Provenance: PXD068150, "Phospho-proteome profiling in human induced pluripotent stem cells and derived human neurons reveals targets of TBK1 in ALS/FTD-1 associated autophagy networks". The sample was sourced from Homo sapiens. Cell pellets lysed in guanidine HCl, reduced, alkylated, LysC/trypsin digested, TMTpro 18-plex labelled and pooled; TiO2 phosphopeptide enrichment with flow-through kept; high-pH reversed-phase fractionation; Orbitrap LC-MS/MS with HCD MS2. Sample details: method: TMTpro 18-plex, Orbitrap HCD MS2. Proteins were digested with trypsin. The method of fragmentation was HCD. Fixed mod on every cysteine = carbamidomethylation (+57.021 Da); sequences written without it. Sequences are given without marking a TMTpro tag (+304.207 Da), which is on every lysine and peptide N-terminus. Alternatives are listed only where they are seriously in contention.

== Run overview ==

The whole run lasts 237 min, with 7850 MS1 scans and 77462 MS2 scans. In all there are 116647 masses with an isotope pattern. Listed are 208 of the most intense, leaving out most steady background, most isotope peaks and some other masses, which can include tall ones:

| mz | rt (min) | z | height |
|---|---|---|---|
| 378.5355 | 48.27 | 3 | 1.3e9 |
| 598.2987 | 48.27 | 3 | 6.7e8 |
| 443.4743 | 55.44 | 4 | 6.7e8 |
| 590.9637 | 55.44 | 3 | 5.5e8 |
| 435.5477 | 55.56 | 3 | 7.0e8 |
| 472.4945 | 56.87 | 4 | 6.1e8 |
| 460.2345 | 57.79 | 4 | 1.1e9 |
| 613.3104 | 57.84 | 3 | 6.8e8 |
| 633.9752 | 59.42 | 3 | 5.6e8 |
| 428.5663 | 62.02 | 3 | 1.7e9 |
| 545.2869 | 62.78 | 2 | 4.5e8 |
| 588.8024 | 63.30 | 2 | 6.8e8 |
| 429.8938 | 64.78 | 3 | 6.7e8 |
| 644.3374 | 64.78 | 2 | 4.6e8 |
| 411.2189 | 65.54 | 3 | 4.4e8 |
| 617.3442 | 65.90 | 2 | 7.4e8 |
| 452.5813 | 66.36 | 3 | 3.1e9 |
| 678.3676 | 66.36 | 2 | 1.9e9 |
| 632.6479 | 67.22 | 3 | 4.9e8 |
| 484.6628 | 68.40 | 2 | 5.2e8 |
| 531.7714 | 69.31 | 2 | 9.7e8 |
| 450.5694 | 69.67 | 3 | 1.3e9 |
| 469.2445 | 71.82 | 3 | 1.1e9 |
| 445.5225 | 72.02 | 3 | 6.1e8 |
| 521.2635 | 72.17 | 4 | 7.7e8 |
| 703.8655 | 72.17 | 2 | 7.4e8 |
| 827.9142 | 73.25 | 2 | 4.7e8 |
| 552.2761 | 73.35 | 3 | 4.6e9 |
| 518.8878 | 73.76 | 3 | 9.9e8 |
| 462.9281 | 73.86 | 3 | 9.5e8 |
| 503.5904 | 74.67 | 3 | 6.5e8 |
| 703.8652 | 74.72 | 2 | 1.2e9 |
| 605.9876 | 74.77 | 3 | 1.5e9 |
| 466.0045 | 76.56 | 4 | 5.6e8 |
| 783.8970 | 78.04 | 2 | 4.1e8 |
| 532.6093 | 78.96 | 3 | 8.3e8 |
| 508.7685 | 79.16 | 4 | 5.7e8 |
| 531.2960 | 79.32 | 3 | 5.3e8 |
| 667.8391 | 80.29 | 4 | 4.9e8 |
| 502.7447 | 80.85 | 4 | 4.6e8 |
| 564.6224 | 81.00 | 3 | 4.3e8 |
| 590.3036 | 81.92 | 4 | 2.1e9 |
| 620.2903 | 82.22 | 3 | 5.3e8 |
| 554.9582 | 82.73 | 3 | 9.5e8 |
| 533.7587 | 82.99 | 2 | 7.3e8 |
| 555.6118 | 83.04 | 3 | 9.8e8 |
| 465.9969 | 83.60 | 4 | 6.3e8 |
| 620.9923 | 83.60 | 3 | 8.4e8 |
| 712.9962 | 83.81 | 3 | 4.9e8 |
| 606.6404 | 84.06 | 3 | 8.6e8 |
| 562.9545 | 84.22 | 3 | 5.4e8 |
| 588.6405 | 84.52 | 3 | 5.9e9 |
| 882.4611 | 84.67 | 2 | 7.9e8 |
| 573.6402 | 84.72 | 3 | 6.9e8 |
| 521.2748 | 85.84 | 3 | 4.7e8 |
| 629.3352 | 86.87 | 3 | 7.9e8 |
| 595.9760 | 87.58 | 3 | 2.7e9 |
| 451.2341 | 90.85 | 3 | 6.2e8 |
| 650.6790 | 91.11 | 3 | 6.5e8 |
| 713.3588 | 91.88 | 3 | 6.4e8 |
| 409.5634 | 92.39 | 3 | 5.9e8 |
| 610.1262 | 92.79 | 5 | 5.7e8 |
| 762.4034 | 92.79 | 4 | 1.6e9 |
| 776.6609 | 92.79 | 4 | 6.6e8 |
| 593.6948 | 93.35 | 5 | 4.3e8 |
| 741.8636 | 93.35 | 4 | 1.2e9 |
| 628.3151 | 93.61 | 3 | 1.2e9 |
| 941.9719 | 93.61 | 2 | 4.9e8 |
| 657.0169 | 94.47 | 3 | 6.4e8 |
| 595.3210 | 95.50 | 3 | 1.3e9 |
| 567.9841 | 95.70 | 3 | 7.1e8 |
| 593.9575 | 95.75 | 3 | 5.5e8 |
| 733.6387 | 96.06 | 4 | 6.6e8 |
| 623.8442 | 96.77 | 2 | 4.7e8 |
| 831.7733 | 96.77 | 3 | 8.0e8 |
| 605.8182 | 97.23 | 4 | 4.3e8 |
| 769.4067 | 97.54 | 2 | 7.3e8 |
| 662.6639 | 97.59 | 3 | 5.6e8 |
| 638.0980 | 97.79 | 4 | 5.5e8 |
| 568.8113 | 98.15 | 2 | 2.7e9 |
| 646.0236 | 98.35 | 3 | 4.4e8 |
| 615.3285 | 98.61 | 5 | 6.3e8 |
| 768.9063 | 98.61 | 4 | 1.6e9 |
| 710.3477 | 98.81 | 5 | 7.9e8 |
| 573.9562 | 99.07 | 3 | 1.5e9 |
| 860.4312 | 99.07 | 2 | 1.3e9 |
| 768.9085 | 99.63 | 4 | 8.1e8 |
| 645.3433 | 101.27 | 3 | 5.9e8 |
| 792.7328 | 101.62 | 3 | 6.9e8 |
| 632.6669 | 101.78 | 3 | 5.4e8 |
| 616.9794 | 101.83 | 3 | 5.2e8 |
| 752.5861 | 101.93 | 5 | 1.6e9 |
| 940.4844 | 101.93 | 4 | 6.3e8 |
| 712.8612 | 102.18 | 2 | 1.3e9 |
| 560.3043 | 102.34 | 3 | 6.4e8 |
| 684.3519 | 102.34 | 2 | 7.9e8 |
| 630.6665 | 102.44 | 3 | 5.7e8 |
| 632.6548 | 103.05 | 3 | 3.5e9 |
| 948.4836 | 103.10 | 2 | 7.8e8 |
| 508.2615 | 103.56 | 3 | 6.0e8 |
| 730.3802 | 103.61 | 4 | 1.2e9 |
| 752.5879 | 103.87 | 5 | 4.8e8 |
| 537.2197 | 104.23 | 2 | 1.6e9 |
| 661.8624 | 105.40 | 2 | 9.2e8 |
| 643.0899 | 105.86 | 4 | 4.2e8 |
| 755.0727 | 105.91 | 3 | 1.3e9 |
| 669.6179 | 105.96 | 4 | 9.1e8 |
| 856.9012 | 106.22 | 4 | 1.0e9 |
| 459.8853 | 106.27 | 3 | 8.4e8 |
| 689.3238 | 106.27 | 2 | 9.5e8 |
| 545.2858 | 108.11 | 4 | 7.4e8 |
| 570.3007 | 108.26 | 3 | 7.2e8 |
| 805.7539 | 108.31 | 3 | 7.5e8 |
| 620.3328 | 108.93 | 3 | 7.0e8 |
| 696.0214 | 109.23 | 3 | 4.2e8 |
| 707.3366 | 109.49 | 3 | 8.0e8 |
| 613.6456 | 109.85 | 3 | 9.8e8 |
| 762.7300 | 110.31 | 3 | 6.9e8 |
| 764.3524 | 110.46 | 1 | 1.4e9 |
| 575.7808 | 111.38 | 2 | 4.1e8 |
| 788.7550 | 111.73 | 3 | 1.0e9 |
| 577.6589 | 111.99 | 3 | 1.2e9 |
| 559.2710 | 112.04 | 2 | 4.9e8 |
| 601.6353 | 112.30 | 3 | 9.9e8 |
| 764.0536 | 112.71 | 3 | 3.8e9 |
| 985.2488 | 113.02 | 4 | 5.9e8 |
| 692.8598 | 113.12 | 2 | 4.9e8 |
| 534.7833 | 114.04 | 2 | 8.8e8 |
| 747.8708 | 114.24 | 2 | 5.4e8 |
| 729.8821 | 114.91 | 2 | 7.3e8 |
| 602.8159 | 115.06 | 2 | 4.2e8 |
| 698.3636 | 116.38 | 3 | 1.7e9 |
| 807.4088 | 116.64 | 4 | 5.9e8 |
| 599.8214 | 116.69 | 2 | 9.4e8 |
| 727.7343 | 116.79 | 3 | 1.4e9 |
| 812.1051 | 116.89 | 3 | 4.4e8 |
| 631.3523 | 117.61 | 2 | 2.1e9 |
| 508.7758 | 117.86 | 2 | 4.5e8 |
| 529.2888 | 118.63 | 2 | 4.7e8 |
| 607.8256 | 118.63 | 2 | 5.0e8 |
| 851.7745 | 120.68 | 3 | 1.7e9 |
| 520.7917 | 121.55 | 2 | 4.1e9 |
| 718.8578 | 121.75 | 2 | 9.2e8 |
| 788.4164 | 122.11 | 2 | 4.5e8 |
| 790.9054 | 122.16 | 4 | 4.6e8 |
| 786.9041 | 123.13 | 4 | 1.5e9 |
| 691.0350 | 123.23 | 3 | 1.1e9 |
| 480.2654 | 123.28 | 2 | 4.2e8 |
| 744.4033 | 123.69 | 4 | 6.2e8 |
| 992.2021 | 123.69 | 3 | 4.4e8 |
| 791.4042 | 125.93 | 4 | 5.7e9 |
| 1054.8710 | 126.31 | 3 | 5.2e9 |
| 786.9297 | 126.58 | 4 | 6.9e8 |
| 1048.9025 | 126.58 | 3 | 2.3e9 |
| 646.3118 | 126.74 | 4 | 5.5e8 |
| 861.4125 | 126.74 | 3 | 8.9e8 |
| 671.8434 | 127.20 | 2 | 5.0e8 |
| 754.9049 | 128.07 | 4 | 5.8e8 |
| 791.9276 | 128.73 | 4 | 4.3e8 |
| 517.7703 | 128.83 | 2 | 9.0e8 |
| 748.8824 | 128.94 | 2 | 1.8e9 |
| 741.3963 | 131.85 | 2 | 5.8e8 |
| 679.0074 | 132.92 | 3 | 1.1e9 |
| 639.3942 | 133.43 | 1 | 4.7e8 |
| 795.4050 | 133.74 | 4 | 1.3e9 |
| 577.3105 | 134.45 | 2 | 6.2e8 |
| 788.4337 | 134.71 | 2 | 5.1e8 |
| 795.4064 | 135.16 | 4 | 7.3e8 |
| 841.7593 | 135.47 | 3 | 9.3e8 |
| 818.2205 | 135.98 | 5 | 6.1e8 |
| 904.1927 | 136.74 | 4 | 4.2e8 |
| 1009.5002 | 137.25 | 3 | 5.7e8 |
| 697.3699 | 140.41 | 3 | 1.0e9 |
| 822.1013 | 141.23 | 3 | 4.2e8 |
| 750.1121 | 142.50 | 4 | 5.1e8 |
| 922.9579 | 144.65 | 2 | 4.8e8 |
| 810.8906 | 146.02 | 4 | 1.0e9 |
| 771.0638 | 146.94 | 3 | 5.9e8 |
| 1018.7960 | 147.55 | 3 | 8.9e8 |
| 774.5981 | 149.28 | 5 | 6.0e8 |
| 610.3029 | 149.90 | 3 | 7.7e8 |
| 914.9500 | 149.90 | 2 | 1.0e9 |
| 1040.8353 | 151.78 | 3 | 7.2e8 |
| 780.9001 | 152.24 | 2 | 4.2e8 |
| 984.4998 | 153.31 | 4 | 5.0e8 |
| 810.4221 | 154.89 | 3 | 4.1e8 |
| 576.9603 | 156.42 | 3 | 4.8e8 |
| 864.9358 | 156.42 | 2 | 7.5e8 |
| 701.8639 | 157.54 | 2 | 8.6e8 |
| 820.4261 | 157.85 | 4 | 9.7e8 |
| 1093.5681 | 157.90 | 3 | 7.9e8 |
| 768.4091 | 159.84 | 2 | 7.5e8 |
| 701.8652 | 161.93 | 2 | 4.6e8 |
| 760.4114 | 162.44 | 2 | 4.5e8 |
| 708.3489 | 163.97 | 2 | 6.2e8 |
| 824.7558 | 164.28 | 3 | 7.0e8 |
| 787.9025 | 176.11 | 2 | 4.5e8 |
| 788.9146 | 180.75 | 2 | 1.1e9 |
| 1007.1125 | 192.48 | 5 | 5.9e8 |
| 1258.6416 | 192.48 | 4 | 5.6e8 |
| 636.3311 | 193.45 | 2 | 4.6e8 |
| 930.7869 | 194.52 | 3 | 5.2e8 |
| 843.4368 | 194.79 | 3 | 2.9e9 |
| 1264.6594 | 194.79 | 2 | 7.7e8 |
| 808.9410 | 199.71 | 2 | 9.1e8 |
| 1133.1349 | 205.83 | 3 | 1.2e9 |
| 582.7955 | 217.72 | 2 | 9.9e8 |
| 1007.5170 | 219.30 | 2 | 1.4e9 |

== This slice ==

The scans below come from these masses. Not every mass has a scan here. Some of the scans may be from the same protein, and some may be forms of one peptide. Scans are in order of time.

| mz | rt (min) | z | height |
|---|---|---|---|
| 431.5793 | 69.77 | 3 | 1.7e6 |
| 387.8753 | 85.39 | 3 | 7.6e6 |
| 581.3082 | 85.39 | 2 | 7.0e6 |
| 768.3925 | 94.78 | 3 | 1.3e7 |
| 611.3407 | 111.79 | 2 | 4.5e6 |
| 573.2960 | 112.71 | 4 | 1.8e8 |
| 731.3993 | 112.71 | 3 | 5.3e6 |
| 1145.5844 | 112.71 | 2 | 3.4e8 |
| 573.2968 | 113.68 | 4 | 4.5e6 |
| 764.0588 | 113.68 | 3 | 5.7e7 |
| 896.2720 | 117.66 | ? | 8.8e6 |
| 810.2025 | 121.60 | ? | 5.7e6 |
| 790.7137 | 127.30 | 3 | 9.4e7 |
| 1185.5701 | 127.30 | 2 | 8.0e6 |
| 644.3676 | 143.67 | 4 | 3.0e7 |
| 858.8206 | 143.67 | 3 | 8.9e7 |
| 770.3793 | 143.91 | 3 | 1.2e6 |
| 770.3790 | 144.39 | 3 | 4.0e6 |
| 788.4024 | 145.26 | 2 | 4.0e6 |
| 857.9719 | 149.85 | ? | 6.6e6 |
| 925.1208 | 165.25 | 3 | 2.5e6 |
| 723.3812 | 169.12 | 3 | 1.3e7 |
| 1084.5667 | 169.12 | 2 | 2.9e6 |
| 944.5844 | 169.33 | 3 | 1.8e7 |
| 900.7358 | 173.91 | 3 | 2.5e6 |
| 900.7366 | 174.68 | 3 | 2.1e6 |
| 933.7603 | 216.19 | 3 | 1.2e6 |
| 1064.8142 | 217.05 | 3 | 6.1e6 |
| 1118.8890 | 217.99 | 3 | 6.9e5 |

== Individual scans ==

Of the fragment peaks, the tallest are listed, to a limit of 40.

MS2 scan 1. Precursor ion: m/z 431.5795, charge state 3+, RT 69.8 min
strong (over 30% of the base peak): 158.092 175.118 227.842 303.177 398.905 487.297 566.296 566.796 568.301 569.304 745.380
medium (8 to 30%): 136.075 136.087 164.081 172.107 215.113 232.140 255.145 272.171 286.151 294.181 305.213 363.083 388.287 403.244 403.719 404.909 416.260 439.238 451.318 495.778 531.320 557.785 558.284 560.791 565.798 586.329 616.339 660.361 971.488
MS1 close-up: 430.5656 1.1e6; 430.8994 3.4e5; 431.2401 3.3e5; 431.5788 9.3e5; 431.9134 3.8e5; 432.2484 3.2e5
Marked peaks: 175.118 -> y1 +R, 232.140 -> y2 +G, 303.177 -> y3 +A, 416.260 -> y4 +L, 487.297 -> y5 +A, 616.339 -> y6 +E, 745.380 -> y7 +E, 403.719 -> b4²⁺, 439.238 -> b5²⁺ +A, 495.778 -> b6²⁺ +L, 158.092 -> y1-NH3, 215.113 -> y2-NH3, 286.151 -> y3-NH3, 531.320 -> b2-NH3, 660.361 -> b3-NH3, 305.213 -> cleaved tag
Top hit: SREEALAGR (99%)

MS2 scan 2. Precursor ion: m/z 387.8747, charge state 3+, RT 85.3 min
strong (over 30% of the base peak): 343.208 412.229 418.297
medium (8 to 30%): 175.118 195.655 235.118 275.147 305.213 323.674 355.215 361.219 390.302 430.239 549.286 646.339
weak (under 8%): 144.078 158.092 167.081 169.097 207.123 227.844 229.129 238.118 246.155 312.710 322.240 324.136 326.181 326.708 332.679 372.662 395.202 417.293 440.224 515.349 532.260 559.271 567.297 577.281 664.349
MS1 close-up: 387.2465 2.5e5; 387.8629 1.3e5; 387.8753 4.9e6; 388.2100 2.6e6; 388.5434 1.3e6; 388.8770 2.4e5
Marked peaks: 175.118 -> y1 +R, 246.155 -> y2 +A, 343.208 -> y3 +P, 324.136 -> y5²⁺ +HS[Phospho], 372.662 -> y6²⁺ +P, 418.297 -> b1 +I, 515.349 -> b2 +P, 326.708 -> b3²⁺ +H, 158.092 -> y1-NH3, 229.129 -> y2-NH3, 326.181 -> y3-NH3, 412.229 -> y4-H3PO4, 549.286 -> y5-H3PO4, 275.147 -> y5-H3PO4²⁺, 646.339 -> y6-H3PO4, 323.674 -> y6-H3PO4²⁺, 361.219 -> b4-H3PO4²⁺, 390.302 -> a1, 355.215 -> parent-H3PO4³⁺, 169.097 -> internal-PA, 207.123 -> internal-PH-CO, 235.118 -> internal-PH, 305.213 -> cleaved tag
Top hit: IPHS[Phospho]PAR (99%)

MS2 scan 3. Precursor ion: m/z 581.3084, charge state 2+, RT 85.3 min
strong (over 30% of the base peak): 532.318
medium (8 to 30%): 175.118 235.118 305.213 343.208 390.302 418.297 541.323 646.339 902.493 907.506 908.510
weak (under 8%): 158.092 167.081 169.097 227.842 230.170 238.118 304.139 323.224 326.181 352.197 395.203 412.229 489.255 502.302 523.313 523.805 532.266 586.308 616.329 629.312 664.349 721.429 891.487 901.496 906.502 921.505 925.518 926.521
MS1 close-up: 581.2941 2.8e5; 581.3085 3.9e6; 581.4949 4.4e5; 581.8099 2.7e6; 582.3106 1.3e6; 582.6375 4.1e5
The same neutral mass as scan 2, at another charge and at about the same time. The peaks in common include scan 2's b1, y1 and y3.
Marked peaks: 175.118 -> y1 +R, 343.208 -> y3 +PA, 418.297 -> b1 +I, 158.092 -> y1-NH3, 326.181 -> y3-NH3, 412.229 -> y4-H3PO4, 646.339 -> y6-H3PO4, 721.429 -> b4-H3PO4, 390.302 -> a1, 532.318 -> parent-H3PO4²⁺, 169.097 -> internal-PA, 235.118 -> internal-PH, 305.213 -> cleaved tag
Top hit: IPHS[Phospho]PAR (95%)

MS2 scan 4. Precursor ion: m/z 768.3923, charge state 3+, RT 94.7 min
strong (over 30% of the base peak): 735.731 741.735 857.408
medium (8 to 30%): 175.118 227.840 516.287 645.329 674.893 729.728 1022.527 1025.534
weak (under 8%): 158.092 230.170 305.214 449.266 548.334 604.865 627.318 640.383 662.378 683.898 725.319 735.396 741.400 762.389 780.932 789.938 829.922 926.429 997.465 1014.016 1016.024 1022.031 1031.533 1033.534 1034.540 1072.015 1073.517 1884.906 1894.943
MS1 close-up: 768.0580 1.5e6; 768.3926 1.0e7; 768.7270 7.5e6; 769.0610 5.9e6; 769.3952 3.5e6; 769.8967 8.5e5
Marked peaks: 175.118 -> y1 +R, 516.287 -> y5, 645.329 -> y6 +E, 857.408 -> y8 +PD, 449.266 -> b2 +GS, 548.334 -> b3 +V, 662.378 -> b4 +N, 604.865 -> b7²⁺ +GGK, 640.383 -> b8²⁺ +A, 829.922 -> b11²⁺ +S[Phospho]PD, 158.092 -> y1-NH3, 627.318 -> y6-H2O, 926.429 -> y9-H3PO4, 997.465 -> y10-H3PO4, 674.893 -> b9-H3PO4²⁺, 780.932 -> b11-H3PO4²⁺, 735.731 -> parent-H3PO4³⁺, 762.389 -> parent-H2O³⁺, 305.214 -> cleaved tag
Top hit: GSVNGGKAS[Phospho]PDEAQAAR (99%)

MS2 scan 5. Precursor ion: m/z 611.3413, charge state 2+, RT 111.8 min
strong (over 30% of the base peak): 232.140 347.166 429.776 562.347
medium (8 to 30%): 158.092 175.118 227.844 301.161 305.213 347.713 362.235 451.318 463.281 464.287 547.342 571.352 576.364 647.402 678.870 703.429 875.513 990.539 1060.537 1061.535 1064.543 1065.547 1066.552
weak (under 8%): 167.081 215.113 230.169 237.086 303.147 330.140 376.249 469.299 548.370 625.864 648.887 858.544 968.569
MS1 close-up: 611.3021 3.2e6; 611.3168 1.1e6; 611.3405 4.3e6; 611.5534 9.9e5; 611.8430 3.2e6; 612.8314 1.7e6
Marked peaks: 175.118 -> y1 +R, 232.140 -> y2 +G, 347.166 -> y3 +N[Deamidated], 376.249 -> b1 +A, 463.281 -> b2 +S, 576.364 -> b3 +I, 647.402 -> b4 +A, 875.513 -> b6 +ID, 990.539 -> b7 +N[Deamidated], 158.092 -> y1-NH3, 215.113 -> y2-NH3, 330.140 -> y3-NH3, 548.370 -> a3, 305.213 -> cleaved tag
Top hit: ASIAIDN[Deamidated]GR (99%)

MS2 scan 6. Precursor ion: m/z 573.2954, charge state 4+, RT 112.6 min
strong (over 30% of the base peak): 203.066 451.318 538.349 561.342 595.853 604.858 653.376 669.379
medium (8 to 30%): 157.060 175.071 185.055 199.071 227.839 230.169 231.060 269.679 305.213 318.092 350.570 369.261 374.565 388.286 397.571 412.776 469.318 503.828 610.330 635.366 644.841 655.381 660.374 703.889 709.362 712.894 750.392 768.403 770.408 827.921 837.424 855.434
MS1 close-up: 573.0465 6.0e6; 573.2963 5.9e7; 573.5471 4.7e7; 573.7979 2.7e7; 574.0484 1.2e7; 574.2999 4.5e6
Marked peaks: 451.318 -> y1 +K, 538.349 -> y2 +S, 269.679 -> y2²⁺, 653.376 -> y3 +D, 768.403 -> y4 +D, 855.434 -> y5 +S, 369.261 -> b1²⁺ +K, 412.776 -> b2²⁺ +S, 469.318 -> b3²⁺ +L, 610.330 -> b5²⁺ +S[Phospho]D, 635.366 -> y3-H2O, 750.392 -> y4-H2O, 837.424 -> y5-H2O, 503.828 -> b4-H3PO4²⁺, 561.342 -> b5-H3PO4²⁺, 604.858 -> b6-H3PO4²⁺, 644.841 -> b6-H2O²⁺, 669.379 -> b7-H3PO4²⁺, 709.362 -> b7-H2O²⁺, 712.894 -> b8-H3PO4²⁺, 770.408 -> b9-H3PO4²⁺, 827.921 -> b10-H3PO4²⁺, 175.071 -> internal-DS-CO, 185.055 -> internal-DS-H2O, 203.066 -> internal-DS, 231.060 -> internal-DD, 318.092 -> internal-SDD, 305.213 -> cleaved tag
Top hit: KSLS[Phospho]DSESDDSK (98%)

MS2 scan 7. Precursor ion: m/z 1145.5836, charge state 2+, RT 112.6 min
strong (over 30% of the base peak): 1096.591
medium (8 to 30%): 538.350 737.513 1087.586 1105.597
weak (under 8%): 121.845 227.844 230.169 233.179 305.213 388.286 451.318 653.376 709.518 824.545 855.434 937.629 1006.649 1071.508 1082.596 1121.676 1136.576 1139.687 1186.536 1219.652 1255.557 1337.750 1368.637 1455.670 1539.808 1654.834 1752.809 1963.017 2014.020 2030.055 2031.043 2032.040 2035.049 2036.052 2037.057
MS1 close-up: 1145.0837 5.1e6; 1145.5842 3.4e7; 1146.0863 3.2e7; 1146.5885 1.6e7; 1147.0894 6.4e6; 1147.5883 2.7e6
Same neutral mass as scan 6, in a different charge state and at about the same time. Recurring here: scan 6's y1, y2, y3 and y5.
Marked peaks: 451.318 -> y1 +K, 538.350 -> y2 +S, 653.376 -> y3 +D, 855.434 -> y5 +SD, 1071.508 -> y7 +SE, 1186.536 -> y8 +D, 737.513 -> b1 +K, 824.545 -> b2 +S, 937.629 -> b3 +L, 1219.652 -> b5 +S[Phospho]D, 1752.809 -> b10, 1255.557 -> y9-H3PO4, 1368.637 -> y10-H3PO4, 1455.670 -> y11-H3PO4, 1006.649 -> b4-H3PO4, 1121.676 -> b5-H3PO4, 1337.750 -> b7-H3PO4, 1539.808 -> b9-H3PO4, 1654.834 -> b10-H3PO4, 709.518 -> a1, 1096.591 -> parent-H3PO4²⁺, 1136.576 -> parent-H2O²⁺, 305.213 -> cleaved tag
Top hit: KSLS[Phospho]DSESDDSK (99%)

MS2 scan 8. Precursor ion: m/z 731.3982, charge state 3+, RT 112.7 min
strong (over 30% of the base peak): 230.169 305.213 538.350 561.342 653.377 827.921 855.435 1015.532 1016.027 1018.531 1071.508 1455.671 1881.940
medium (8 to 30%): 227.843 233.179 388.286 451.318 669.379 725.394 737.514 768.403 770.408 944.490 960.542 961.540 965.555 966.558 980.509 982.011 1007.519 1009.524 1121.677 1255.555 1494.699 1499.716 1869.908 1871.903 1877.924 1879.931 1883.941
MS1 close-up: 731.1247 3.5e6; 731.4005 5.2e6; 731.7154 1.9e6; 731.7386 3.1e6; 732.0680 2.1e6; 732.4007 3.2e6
Relative to scan 6, this peptide measures about 97.98 Da lighter. Recurring here: that scan's y1, y2, y3, y4 and y5. Shifted by that mass, divided by the ion's charge: that scan's b5²⁺ to 561.342.
Marked peaks: 451.318 -> y1 +K, 538.350 -> y2 +S, 653.377 -> y3 +D, 768.403 -> y4 +D, 855.435 -> y5 +S, 1071.508 -> y7 +SE, 1255.555 -> y9 +S[Dehydrated]D, 1455.671 -> y11 +SL, 737.514 -> b1 +K, 1121.677 -> b5, 561.342 -> b5²⁺, 669.379 -> b7²⁺ +SE, 770.408 -> b9²⁺ +SD, 827.921 -> b10²⁺ +D, 725.394 -> parent-H2O³⁺, 305.213 -> cleaved tag
Top hit: KSLS[Dehydrated]DSESDDSK (75%); or KS[Dehydrated]LSDSESDDSK (15%)
Positional isomers that this scan does not fully resolve.

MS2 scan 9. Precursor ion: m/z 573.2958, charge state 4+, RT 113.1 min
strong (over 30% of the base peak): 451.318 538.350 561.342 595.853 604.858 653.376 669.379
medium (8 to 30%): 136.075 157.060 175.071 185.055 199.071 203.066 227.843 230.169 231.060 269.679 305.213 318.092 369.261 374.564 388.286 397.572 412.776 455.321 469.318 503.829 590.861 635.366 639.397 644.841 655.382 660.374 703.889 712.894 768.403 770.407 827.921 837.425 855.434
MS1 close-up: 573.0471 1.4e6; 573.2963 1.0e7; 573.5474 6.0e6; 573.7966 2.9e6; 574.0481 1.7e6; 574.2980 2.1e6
The same neutral mass as scan 7, at another charge. The peaks in common include that scan's y1, y2, y3 and y5.
Marked peaks: 451.318 -> y1 +K, 538.350 -> y2 +S, 269.679 -> y2²⁺, 653.376 -> y3 +D, 768.403 -> y4 +D, 855.434 -> y5 +S, 369.261 -> b1²⁺ +K, 412.776 -> b2²⁺ +S, 469.318 -> b3²⁺ +L, 635.366 -> y3-H2O, 837.425 -> y5-H2O, 503.829 -> b4-H3PO4²⁺, 561.342 -> b5-H3PO4²⁺, 604.858 -> b6-H3PO4²⁺, 644.841 -> b6-H2O²⁺, 669.379 -> b7-H3PO4²⁺, 712.894 -> b8-H3PO4²⁺, 770.407 -> b9-H3PO4²⁺, 827.921 -> b10-H3PO4²⁺, 175.071 -> internal-DS-CO, 185.055 -> internal-DS-H2O, 203.066 -> internal-DS, 231.060 -> internal-DD, 318.092 -> internal-SDD, 305.213 -> cleaved tag
Top hit: KSLS[Phospho]DSESDDSK (95%)

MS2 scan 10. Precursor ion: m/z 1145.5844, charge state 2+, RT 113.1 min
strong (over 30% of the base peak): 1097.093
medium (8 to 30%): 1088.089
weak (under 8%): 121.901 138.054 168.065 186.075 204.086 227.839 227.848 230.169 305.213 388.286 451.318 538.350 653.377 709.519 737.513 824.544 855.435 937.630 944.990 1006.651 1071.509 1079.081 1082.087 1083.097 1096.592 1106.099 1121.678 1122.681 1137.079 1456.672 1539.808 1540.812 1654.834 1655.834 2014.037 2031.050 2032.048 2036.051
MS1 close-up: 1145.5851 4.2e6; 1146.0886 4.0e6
The same neutral mass as scan 9, in a different charge state and at about the same time. The peaks in common include scan 9's y1, y2, y3 and y5.
Marked peaks: 451.318 -> y1 +K, 538.350 -> y2 +S, 653.377 -> y3 +D, 855.435 -> y5 +SD, 1071.509 -> y7 +SE, 737.513 -> b1 +K, 824.544 -> b2 +S, 937.630 -> b3 +L, 1006.651 -> b4-H3PO4, 1121.678 -> b5-H3PO4, 1539.808 -> b9-H3PO4, 1654.834 -> b10-H3PO4, 709.519 -> a1, 1096.592 -> parent-H3PO4²⁺, 305.213 -> cleaved tag, 1122.681 -> b5-H3PO4 M+1, 1540.812 -> b9-H3PO4 M+1
Top hit: KSLS[Phospho]DSESDDSK (99%)

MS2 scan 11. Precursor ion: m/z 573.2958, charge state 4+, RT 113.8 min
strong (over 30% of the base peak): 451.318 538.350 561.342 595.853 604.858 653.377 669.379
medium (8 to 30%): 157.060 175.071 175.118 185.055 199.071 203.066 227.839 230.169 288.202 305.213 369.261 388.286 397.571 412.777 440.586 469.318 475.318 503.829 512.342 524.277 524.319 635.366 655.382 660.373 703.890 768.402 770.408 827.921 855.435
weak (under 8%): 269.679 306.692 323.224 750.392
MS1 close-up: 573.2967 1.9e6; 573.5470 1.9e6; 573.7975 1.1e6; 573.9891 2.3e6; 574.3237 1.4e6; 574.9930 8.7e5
Same precursor as scan 9. The peaks in common include scan 9's b2²⁺, b3²⁺, y1, y2, y2²⁺, y3, y4 and y5.
Marked peaks: 451.318 -> y1 +K, 538.350 -> y2 +S, 269.679 -> y2²⁺, 653.377 -> y3 +D, 768.402 -> y4 +D, 855.435 -> y5 +S, 369.261 -> b1²⁺ +K, 412.777 -> b2²⁺ +S, 469.318 -> b3²⁺ +L, 635.366 -> y3-H2O, 750.392 -> y4-H2O, 503.829 -> b4-H3PO4²⁺, 561.342 -> b5-H3PO4²⁺, 604.858 -> b6-H3PO4²⁺, 669.379 -> b7-H3PO4²⁺, 770.408 -> b9-H3PO4²⁺, 827.921 -> b10-H3PO4²⁺, 175.071 -> internal-DS-CO, 185.055 -> internal-DS-H2O, 203.066 -> internal-DS, 305.213 -> cleaved tag
Top hit: KSLS[Phospho]DSESDDSK (95%)

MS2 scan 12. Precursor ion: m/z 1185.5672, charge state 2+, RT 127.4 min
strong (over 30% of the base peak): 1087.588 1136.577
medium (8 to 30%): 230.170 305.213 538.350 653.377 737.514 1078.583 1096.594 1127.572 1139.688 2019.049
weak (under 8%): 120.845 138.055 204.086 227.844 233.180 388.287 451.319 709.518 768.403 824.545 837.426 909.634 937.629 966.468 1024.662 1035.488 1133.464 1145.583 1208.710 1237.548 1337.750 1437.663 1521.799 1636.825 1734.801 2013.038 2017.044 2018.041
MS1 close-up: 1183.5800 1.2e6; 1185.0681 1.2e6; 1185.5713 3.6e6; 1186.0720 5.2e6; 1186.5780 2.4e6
Relative to scan 10, the neutral mass is about 79.97 Da heavier. Recurring here: scan 10's b1, b2, b3, y1, y2 and y3.
Marked peaks: 451.319 -> y1 +K, 538.350 -> y2 +S, 653.377 -> y3 +D, 768.403 -> y4 +D, 737.514 -> b1 +K, 824.545 -> b2 +S, 937.629 -> b3 +L, 1024.662 -> b4 +S, 1139.688 -> b5 +D, 837.426 -> y5-H3PO4, 966.468 -> y6-H3PO4, 1133.464 -> y7-H3PO4, 1208.710 -> b6-H3PO4, 1337.750 -> b7-H3PO4, 1734.801 -> b10-H3PO4, 709.518 -> a1, 909.634 -> a3, 1136.577 -> parent-H3PO4²⁺, 305.213 -> cleaved tag
Top hit: KSLSDS[Phospho]ES[Phospho]DDSK (99%)

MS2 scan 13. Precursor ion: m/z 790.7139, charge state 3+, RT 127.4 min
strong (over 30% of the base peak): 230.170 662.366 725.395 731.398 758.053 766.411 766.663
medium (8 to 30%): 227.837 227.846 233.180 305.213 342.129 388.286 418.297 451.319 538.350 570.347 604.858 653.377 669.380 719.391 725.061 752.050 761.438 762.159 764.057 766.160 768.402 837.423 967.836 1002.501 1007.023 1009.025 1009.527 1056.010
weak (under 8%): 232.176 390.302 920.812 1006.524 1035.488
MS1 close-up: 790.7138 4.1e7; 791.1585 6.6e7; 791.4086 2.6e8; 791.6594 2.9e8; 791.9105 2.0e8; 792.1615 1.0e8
Same neutral mass as scan 12, in a different charge state and at about the same time. The peaks in common include that scan's y1, y2, y3 and y4.
Marked peaks: 451.319 -> y1 +K, 538.350 -> y2 +S, 653.377 -> y3 +D, 768.402 -> y4 +D, 570.347 -> b5²⁺, 837.423 -> y5-H3PO4, 604.858 -> b6-H3PO4²⁺, 669.380 -> b7-H3PO4²⁺, 758.053 -> parent-H3PO4³⁺, 305.213 -> cleaved tag
Top hit: KSLSDS[Phospho]ES[Phospho]DDSK (95%)

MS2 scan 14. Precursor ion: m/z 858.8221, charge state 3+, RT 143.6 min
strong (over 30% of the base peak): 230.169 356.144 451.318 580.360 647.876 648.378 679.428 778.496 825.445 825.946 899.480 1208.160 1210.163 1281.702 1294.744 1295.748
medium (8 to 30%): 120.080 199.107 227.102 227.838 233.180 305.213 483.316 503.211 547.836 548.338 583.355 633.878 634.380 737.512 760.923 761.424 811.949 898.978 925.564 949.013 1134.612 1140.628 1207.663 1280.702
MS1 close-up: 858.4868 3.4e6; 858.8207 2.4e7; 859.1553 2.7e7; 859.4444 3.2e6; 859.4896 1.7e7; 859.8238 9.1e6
Marked peaks: 451.318 -> y1 +K, 580.360 -> y2 +E, 679.428 -> y3 +V, 778.496 -> y4 +V, 925.564 -> y5 +F, 1280.702 -> y8 +PEE, 737.512 -> b1 +K, 483.316 -> b3²⁺ +VE, 547.836 -> b4²⁺ +E, 583.355 -> b5²⁺ +A, 1294.744 -> b6 +E, 647.876 -> b6²⁺, 760.923 -> b8²⁺ +PE, 825.445 -> b9²⁺ +E, 898.978 -> b10²⁺ +F, 199.107 -> internal-EP-CO, 227.102 -> internal-EP, 356.144 -> internal-EPE, 503.211 -> internal-PEEF, 120.080 -> immonium F, 305.213 -> cleaved tag, 548.338 -> b4²⁺ M+1, 648.378 -> b6²⁺ M+1, 761.424 -> b8²⁺ M+1, 825.946 -> b9²⁺ M+1, 1295.748 -> b6 M+1
Top hit: KVEEAEPEEFVVEK (99%)

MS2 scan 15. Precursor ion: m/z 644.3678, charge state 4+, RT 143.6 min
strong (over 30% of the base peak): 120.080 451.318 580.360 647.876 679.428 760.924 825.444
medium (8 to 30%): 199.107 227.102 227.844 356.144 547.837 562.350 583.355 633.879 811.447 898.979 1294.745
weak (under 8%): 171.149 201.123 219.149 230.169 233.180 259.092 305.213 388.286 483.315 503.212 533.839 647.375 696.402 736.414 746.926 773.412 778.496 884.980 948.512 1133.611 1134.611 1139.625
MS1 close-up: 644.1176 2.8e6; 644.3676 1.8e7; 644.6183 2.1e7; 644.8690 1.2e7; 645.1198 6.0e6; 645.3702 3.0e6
The same neutral mass as scan 14, at another charge and at about the same time. Recurring here: scan 14's b6²⁺, b8²⁺, b9²⁺, b10²⁺, y1, y2, y3 and y4.
Marked peaks: 451.318 -> y1 +K, 580.360 -> y2 +E, 679.428 -> y3 +V, 778.496 -> y4 +V, 483.315 -> b3²⁺ +KVE, 547.837 -> b4²⁺ +E, 583.355 -> b5²⁺ +A, 1294.745 -> b6 +E, 647.876 -> b6²⁺, 696.402 -> b7²⁺ +P, 760.924 -> b8²⁺ +E, 825.444 -> b9²⁺ +E, 898.979 -> b10²⁺ +F, 948.512 -> b11²⁺ +V, 562.350 -> y2-H2O, 199.107 -> internal-EP-CO, 227.102 -> internal-EP, 259.092 -> internal-EE, 356.144 -> internal-EPE, 503.212 -> internal-PEEF, 120.080 -> immonium F, 305.213 -> cleaved tag
Top hit: KVEEAEPEEFVVEK (99%)

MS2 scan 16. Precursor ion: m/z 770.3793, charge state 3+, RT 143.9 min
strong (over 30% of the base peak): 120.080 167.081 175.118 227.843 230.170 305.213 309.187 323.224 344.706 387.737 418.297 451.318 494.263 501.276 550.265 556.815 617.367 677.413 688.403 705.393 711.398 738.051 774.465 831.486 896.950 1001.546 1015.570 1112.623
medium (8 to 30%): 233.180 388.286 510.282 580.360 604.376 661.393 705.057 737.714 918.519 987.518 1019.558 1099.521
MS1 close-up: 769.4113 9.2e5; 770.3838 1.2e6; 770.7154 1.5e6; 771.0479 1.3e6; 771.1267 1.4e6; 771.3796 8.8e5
Marked peaks: 451.318 -> y1 +K, 580.360 -> y2 +E, 677.413 -> y3 +P, 774.465 -> y4 +P, 387.737 -> y4²⁺, 831.486 -> y5 +G, 918.519 -> y6 +S, 1015.570 -> y7 +P, 1112.623 -> y8 +P, 556.815 -> y8²⁺, 617.367 -> b3-H3PO4, 309.187 -> b3-H3PO4²⁺, 688.403 -> b4-H3PO4, 344.706 -> b4-H3PO4²⁺, 1099.521 -> b7-H3PO4, 550.265 -> b7-H3PO4²⁺, 737.714 -> parent-H3PO4³⁺, 120.080 -> immonium F, 305.213 -> cleaved tag
Top hit: RSS[Phospho]APFS[Phospho]PPSGPPEK (70%); or RS[Phospho]SAPFS[Phospho]PPSGPPEK (25%)
Positional isomers that this scan does not fully resolve.

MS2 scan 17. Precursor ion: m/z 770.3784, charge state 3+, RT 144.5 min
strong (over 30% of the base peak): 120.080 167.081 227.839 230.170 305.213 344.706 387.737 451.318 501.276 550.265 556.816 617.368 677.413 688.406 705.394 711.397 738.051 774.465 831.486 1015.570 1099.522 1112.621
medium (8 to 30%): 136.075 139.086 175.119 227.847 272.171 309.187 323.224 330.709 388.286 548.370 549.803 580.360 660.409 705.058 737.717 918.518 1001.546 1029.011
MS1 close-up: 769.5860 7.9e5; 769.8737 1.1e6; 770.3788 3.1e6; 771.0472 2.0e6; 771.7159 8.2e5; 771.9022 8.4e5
Marked peaks: 451.318 -> y1 +K, 580.360 -> y2 +E, 677.413 -> y3 +P, 774.465 -> y4 +P, 387.737 -> y4²⁺, 831.486 -> y5 +G, 918.518 -> y6 +S, 1015.570 -> y7 +P, 1112.621 -> y8 +P, 556.816 -> y8²⁺, 617.368 -> b3-H3PO4, 309.187 -> b3-H3PO4²⁺, 688.406 -> b4-H3PO4, 344.706 -> b4-H3PO4²⁺, 1099.522 -> b7-H3PO4, 550.265 -> b7-H3PO4²⁺, 737.717 -> parent-H3PO4³⁺, 120.080 -> immonium F, 305.213 -> cleaved tag
Top hit: RSS[Phospho]APFS[Phospho]PPSGPPEK (70%); or RS[Phospho]SAPFS[Phospho]PPSGPPEK (25%)
Positional isomers that this scan does not fully resolve.

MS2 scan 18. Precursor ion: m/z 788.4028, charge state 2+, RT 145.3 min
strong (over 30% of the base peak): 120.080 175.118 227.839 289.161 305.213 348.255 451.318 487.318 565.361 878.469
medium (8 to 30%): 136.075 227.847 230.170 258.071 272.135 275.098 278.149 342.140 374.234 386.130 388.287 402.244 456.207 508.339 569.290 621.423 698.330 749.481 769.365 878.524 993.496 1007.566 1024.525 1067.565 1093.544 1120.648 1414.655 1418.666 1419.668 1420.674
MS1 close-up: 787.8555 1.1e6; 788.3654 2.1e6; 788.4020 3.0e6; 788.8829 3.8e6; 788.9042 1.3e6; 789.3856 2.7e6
Marked peaks: 175.118 -> y1 +R, 878.469 -> y7, 993.496 -> y8 +D, 698.330 -> b3 +YDD, 769.365 -> b4 +A, 272.135 -> y2-H2O, 136.075 -> immonium Y, 305.213 -> cleaved tag
Top hit: YDDAIQLYDR (90%)

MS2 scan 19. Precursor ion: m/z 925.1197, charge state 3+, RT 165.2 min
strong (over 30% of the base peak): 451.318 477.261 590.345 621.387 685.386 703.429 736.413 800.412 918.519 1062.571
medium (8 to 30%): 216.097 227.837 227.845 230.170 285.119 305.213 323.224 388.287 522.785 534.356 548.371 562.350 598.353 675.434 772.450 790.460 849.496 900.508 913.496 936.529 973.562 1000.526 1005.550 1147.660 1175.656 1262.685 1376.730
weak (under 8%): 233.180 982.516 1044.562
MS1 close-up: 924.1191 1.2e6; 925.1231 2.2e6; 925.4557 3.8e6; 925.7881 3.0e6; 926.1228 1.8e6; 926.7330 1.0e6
Marked peaks: 451.318 -> y1 +K, 598.353 -> y2 +M[Oxidation], 685.386 -> y3 +S, 800.412 -> y4 +D, 913.496 -> y5 +L, 1000.526 -> y6 +S, 477.261 -> b2 +GD, 590.345 -> b3 +I, 703.429 -> b4 +I, 790.460 -> b5 +S, 918.519 -> b6 +Q, 1005.550 -> b7 +S, 1062.571 -> b8 +G, 1175.656 -> b9 +L, 1262.685 -> b10 +S, 1376.730 -> b11 +N, 534.356 -> y2-CH4SO, 621.387 -> y3-CH4SO, 736.413 -> y4-CH4SO, 849.496 -> y5-CH4SO, 936.529 -> y6-CH4SO, 982.516 -> y6-H2O, 772.450 -> b5-H2O, 900.508 -> b6-H2O, 1044.562 -> b8-H2O, 562.350 -> a3, 675.434 -> a4, 1147.660 -> a9, 216.097 -> internal-SQ, 305.213 -> cleaved tag
Top hit: GDIISQSGLSNS[Phospho]TESLDSM[Oxidation]K (50%); or GDIISQSGLSNST[Phospho]ESLDSM[Oxidation]K (35%); or GDIISQSGLSNSTES[Phospho]LDSM[Oxidation]K (10%)
Positional isomers that this scan does not fully resolve.

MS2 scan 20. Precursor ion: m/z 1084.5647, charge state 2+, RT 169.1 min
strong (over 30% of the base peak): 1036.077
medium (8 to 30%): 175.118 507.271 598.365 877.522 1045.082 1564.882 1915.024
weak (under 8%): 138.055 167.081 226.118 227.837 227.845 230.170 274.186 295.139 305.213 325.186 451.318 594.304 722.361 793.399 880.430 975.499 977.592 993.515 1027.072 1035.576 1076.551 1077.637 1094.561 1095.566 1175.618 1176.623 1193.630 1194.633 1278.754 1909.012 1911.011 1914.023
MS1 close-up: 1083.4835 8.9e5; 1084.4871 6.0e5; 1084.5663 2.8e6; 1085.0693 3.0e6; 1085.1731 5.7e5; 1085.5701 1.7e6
Marked peaks: 175.118 -> y1 +R, 274.186 -> y2 +V, 598.365 -> y5 +PQV, 975.499 -> y8 +PLS[Phospho], 1175.618 -> y10 +TV, 507.271 -> b2 +SD, 594.304 -> b3 +S, 722.361 -> b4 +Q, 793.399 -> b5 +A, 880.430 -> b6 +S, 993.515 -> b7 +L, 1094.561 -> b8 +T, 1193.630 -> b9 +V, 877.522 -> y8-H3PO4, 1077.637 -> y10-H3PO4, 1076.551 -> b8-H2O, 1035.576 -> parent-H3PO4²⁺, 325.186 -> internal-PQV, 305.213 -> cleaved tag, 1095.566 -> b8 M+1, 1176.623 -> y10 M+1, 1194.633 -> b9 M+1
Top hit: SDSQASLTVPLS[Phospho]PQVVR (99%)

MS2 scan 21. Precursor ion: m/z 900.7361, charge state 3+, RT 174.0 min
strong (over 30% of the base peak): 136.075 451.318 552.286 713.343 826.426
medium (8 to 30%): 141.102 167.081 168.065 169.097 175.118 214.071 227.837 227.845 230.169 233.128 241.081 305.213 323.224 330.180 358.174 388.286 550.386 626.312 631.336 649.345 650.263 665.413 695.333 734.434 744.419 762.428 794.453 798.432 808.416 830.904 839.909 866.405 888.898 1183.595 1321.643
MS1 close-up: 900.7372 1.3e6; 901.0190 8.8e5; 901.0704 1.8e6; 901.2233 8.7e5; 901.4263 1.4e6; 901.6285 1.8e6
Marked peaks: 175.118 -> y1 +R, 650.263 -> y6, 626.312 -> b3 +SM[Oxidation]S, 713.343 -> b4 +S, 826.426 -> b5 +I, 1183.595 -> b8 +PPY, 552.286 -> y6-H3PO4, 888.898 -> y18-H3PO4²⁺, 649.345 -> b4-CH4SO, 695.333 -> b4-H2O, 762.428 -> b5-CH4SO, 808.416 -> b5-H2O, 798.432 -> a5, 141.102 -> internal-PA-CO, 169.097 -> internal-PA, 358.174 -> internal-PPY, 136.075 -> immonium Y, 305.213 -> cleaved tag
Top hit: SM[Oxidation]SSIPPYPASSLASSS[Phospho]PPGS[Phospho]GR (50%); or SM[Oxidation]SSIPPYPASSLAS[Phospho]SSPPGS[Phospho]GR (15%); or SM[Oxidation]SSIPPYPASSLASS[Phospho]SPPGS[Phospho]GR (10%); or SM[Oxidation]SSIPPYPASS[Phospho]LASSSPPGS[Phospho]GR (5%)
Positional isomers that this scan does not fully resolve.

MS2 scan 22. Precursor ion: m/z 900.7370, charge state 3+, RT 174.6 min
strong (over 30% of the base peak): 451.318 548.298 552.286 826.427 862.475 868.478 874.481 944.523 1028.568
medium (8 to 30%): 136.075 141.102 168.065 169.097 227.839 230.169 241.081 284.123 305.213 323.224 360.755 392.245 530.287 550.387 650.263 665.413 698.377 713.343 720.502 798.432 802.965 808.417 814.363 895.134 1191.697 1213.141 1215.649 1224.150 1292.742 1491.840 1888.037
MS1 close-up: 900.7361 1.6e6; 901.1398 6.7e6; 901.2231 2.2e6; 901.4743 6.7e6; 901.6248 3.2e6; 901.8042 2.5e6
Marked peaks: 650.263 -> y6, 392.245 -> b1 +S, 713.343 -> b4 +M[Oxidation]SS, 826.427 -> b5 +I, 552.286 -> y6-H3PO4, 808.417 -> b5-H2O, 798.432 -> a5, 136.075 -> immonium Y, 305.213 -> cleaved tag
Top hit: SM[Oxidation]SSIPPYPASSLASSS[Phospho]PPGS[Phospho]GR (30%); or SM[Oxidation]SSIPPYPASSLAS[Phospho]SSPPGS[Phospho]GR (15%); or SM[Oxidation]SSIPPYPASSLASS[Phospho]SPPGS[Phospho]GR (10%)
Positional isomers that this scan does not fully resolve.

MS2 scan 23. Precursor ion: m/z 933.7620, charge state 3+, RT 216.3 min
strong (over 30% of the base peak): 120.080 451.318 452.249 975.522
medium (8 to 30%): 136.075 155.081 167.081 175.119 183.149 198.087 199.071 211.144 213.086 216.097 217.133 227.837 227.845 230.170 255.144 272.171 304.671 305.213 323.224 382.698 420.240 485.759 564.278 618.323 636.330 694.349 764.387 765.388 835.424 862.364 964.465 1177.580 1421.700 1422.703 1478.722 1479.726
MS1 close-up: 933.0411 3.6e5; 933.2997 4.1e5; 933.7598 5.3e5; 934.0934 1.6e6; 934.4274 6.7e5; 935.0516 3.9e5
Marked peaks: 175.119 -> y1 +R, 272.171 -> y2 +P, 694.349 -> y6, 765.388 -> y7 +A, 975.522 -> y9 +PL, 1177.580 -> y11 +SD, 1421.700 -> y13 +PF, 1478.722 -> y14 +G, 420.240 -> b1 +N[Deamidated], 862.364 -> b4 +S[Phospho]FQ, 255.144 -> y2-NH3, 636.330 -> b3-H3PO4, 764.387 -> b4-H3PO4, 835.424 -> b5-H3PO4, 964.465 -> b6-H3PO4, 155.081 -> internal-GP, 183.149 -> internal-PL-CO, 211.144 -> internal-PL, 213.086 -> internal-DP, 120.080 -> immonium F, 305.213 -> cleaved tag, 1422.703 -> y13 M+1
Top hit: N[Deamidated]S[Phospho]FQAECVGPFSDPLASSTFPR (90%)

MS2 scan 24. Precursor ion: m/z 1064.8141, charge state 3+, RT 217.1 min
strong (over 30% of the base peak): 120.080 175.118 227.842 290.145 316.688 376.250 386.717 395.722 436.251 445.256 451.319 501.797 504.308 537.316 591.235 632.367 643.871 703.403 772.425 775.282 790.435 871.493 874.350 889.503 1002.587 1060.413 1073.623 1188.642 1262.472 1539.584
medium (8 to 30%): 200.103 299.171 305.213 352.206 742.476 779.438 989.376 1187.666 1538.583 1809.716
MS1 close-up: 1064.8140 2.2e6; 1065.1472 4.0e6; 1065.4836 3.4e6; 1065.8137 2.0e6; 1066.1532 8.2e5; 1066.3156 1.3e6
Marked peaks: 175.118 -> y1 +R, 290.145 -> y2 +D, 591.235 -> y5 +GED, 1060.413 -> y19²⁺, 376.250 -> b1 +A, 504.308 -> b2 +Q, 632.367 -> b3 +Q, 703.403 -> b4 +A, 790.435 -> b5 +S, 889.503 -> b6 +V, 1002.587 -> b7 +L, 1073.623 -> b8 +A, 1187.666 -> b9 +N, 775.282 -> y7-H3PO4, 874.350 -> y8-H3PO4, 989.376 -> y9-H3PO4, 1262.472 -> y12-H3PO4, 1538.583 -> y14-H3PO4, 772.425 -> b5-H2O, 871.493 -> b6-H2O, 200.103 -> internal-QA, 299.171 -> internal-LAN, 120.080 -> immonium F, 305.213 -> cleaved tag, 1539.584 -> y14-H3PO4 M+1
Top hit: AQQASVLANVAQAFESDADVS[Phospho]DGEDDR (99%)

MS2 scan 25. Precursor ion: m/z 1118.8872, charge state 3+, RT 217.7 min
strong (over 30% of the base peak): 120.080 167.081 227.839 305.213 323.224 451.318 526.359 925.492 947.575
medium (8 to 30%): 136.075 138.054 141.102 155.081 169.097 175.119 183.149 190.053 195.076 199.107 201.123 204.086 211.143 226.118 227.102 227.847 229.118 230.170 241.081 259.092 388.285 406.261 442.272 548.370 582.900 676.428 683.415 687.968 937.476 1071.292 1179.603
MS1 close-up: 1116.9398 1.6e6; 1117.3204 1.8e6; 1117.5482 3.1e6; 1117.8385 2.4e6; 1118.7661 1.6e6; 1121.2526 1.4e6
Marked peaks: 451.318 -> y1 +K, 925.492 -> y5, 406.261 -> b1 +T, 937.476 -> b6, 1179.603 -> b8 +IE, 120.080 -> immonium F, 305.213 -> cleaved tag
Top hit: TISEDSIEVLS[Phospho]TCPSEALIPDDFK (25%); or TISEDSIEVLSTCPS[Phospho]EALIPDDFK (20%); or TISEDSIEVLST[Phospho]CPSEALIPDDFK (10%)
Positional isomers that this scan does not fully resolve.

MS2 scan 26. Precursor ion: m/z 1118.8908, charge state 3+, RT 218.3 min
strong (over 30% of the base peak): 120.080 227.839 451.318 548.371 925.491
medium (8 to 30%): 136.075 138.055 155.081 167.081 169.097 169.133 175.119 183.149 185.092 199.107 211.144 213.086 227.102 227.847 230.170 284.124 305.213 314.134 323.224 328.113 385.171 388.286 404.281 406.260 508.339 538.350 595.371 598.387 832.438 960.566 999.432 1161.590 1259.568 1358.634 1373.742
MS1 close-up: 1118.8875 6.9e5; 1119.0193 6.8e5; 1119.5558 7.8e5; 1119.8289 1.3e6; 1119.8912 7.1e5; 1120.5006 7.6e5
Marked peaks: 451.318 -> y1 +K, 598.387 -> y2 +F, 925.491 -> y5 +PDD, 406.260 -> b1 +T, 1259.568 -> b8, 1358.634 -> b9 +V, 832.438 -> b5-H3PO4, 999.432 -> b6-H2O, 1161.590 -> b8-H3PO4, 1373.742 -> b10-H3PO4, 314.134 -> internal-PSE, 328.113 -> internal-PDD, 385.171 -> internal-PSEA, 120.080 -> immonium F, 305.213 -> cleaved tag
Top hit: TIS[Phospho]EDSIEVLSTCPSEALIPDDFK (90%)

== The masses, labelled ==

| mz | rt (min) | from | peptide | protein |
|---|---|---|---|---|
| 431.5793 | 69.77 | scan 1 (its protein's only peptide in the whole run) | SREEALAGR | CCDC61 (rests on one peptide) |
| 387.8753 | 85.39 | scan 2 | IPHS[Phospho]PAR | PPFIA1 |
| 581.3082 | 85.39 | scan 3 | IPHS[Phospho]PAR | PPFIA1 |
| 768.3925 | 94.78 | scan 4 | GSVNGGKAS[Phospho]PDEAQAAR | DLGAP1 |
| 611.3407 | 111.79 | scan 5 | ASIAIDN[Deamidated]GR | ZCRB1 |
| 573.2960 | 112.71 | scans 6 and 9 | KSLS[Phospho]DSESDDSK | CBX3 |
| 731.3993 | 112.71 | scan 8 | KSLS[Dehydrated]DSESDDSK (site uncertain) | CBX3 |
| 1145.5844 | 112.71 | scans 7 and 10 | KSLS[Phospho]DSESDDSK | CBX3 |
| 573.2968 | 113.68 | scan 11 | KSLS[Phospho]DSESDDSK | CBX3 |
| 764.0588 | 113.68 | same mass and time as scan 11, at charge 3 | KSLS[Phospho]DSESDDSK | CBX3 |
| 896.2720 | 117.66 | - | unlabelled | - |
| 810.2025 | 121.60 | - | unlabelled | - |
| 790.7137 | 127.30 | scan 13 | KSLSDS[Phospho]ES[Phospho]DDSK | CBX3 |
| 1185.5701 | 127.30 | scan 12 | KSLSDS[Phospho]ES[Phospho]DDSK | CBX3 |
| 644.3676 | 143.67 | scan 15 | KVEEAEPEEFVVEK | CBX3 |
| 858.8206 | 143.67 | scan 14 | KVEEAEPEEFVVEK | CBX3 |
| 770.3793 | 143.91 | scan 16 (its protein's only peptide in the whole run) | RSS[Phospho]APFS[Phospho]PPSGPPEK (site uncertain) | CROCC (rests on one peptide) |
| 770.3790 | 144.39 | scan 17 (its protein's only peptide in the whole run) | RSS[Phospho]APFS[Phospho]PPSGPPEK (site uncertain) | CROCC (rests on one peptide) |
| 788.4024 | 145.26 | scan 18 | YDDAIQLYDR | EMC2 |
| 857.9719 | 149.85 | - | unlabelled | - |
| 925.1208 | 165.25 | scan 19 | GDIISQSGLSNS[Phospho]TESLDSM[Oxidation]K (site uncertain) | DLGAP1 |
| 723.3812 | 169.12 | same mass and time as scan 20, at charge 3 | SDSQASLTVPLS[Phospho]PQVVR | SMCR8 |
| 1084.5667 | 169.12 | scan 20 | SDSQASLTVPLS[Phospho]PQVVR | SMCR8 |
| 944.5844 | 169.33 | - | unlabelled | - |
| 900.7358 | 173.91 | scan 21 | SM[Oxidation]SSIPPYPASSLASSS[Phospho]PPGS[Phospho]GR (site uncertain) | PPFIA1 |
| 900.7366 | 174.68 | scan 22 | SM[Oxidation]SSIPPYPASSLASSS[Phospho]PPGS[Phospho]GR (only a guess) | PPFIA1, if the peptide is right |
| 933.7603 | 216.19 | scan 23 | N[Deamidated]S[Phospho]FQAECVGPFSDPLASSTFPR | DLGAP1 |
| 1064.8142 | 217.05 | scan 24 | AQQASVLANVAQAFESDADVS[Phospho]DGEDDR | PPFIA1 |
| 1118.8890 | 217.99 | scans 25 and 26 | TIS[Phospho]EDSIEVLSTCPSEALIPDDFK | SMCR8 |

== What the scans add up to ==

- Scans 2, 3, 21 and 24: 3 peptides of Liprin-alpha-1 (PPFIA1, Q13136). These scans cover residues 581-607, 677-699 and 705-711 of its 1202 residues. Scan 22 may belong here too.
- Scans 4, 19 and 23: 3 peptides of Disks large-associated protein 1 (DLGAP1, O14490). These scans cover residues 51-72, 161-177 and 578-597 of its 977 residues.
- Scans 6, 7, 8, 9, 10, 11, 12, 13, 14 and 15: 2 peptides of Chromobox protein homolog 3 (CBX3, Q13185). These scans cover residues 21-34 and 92-103 of its 183 residues.
- Scans 20 and 26: 2 peptides of Guanine nucleotide exchange protein SMCR8 (SMCR8, Q8TEV9). These scans cover residues 487-503 and 511-534 of its 937 residues. Scan 25 may belong here too.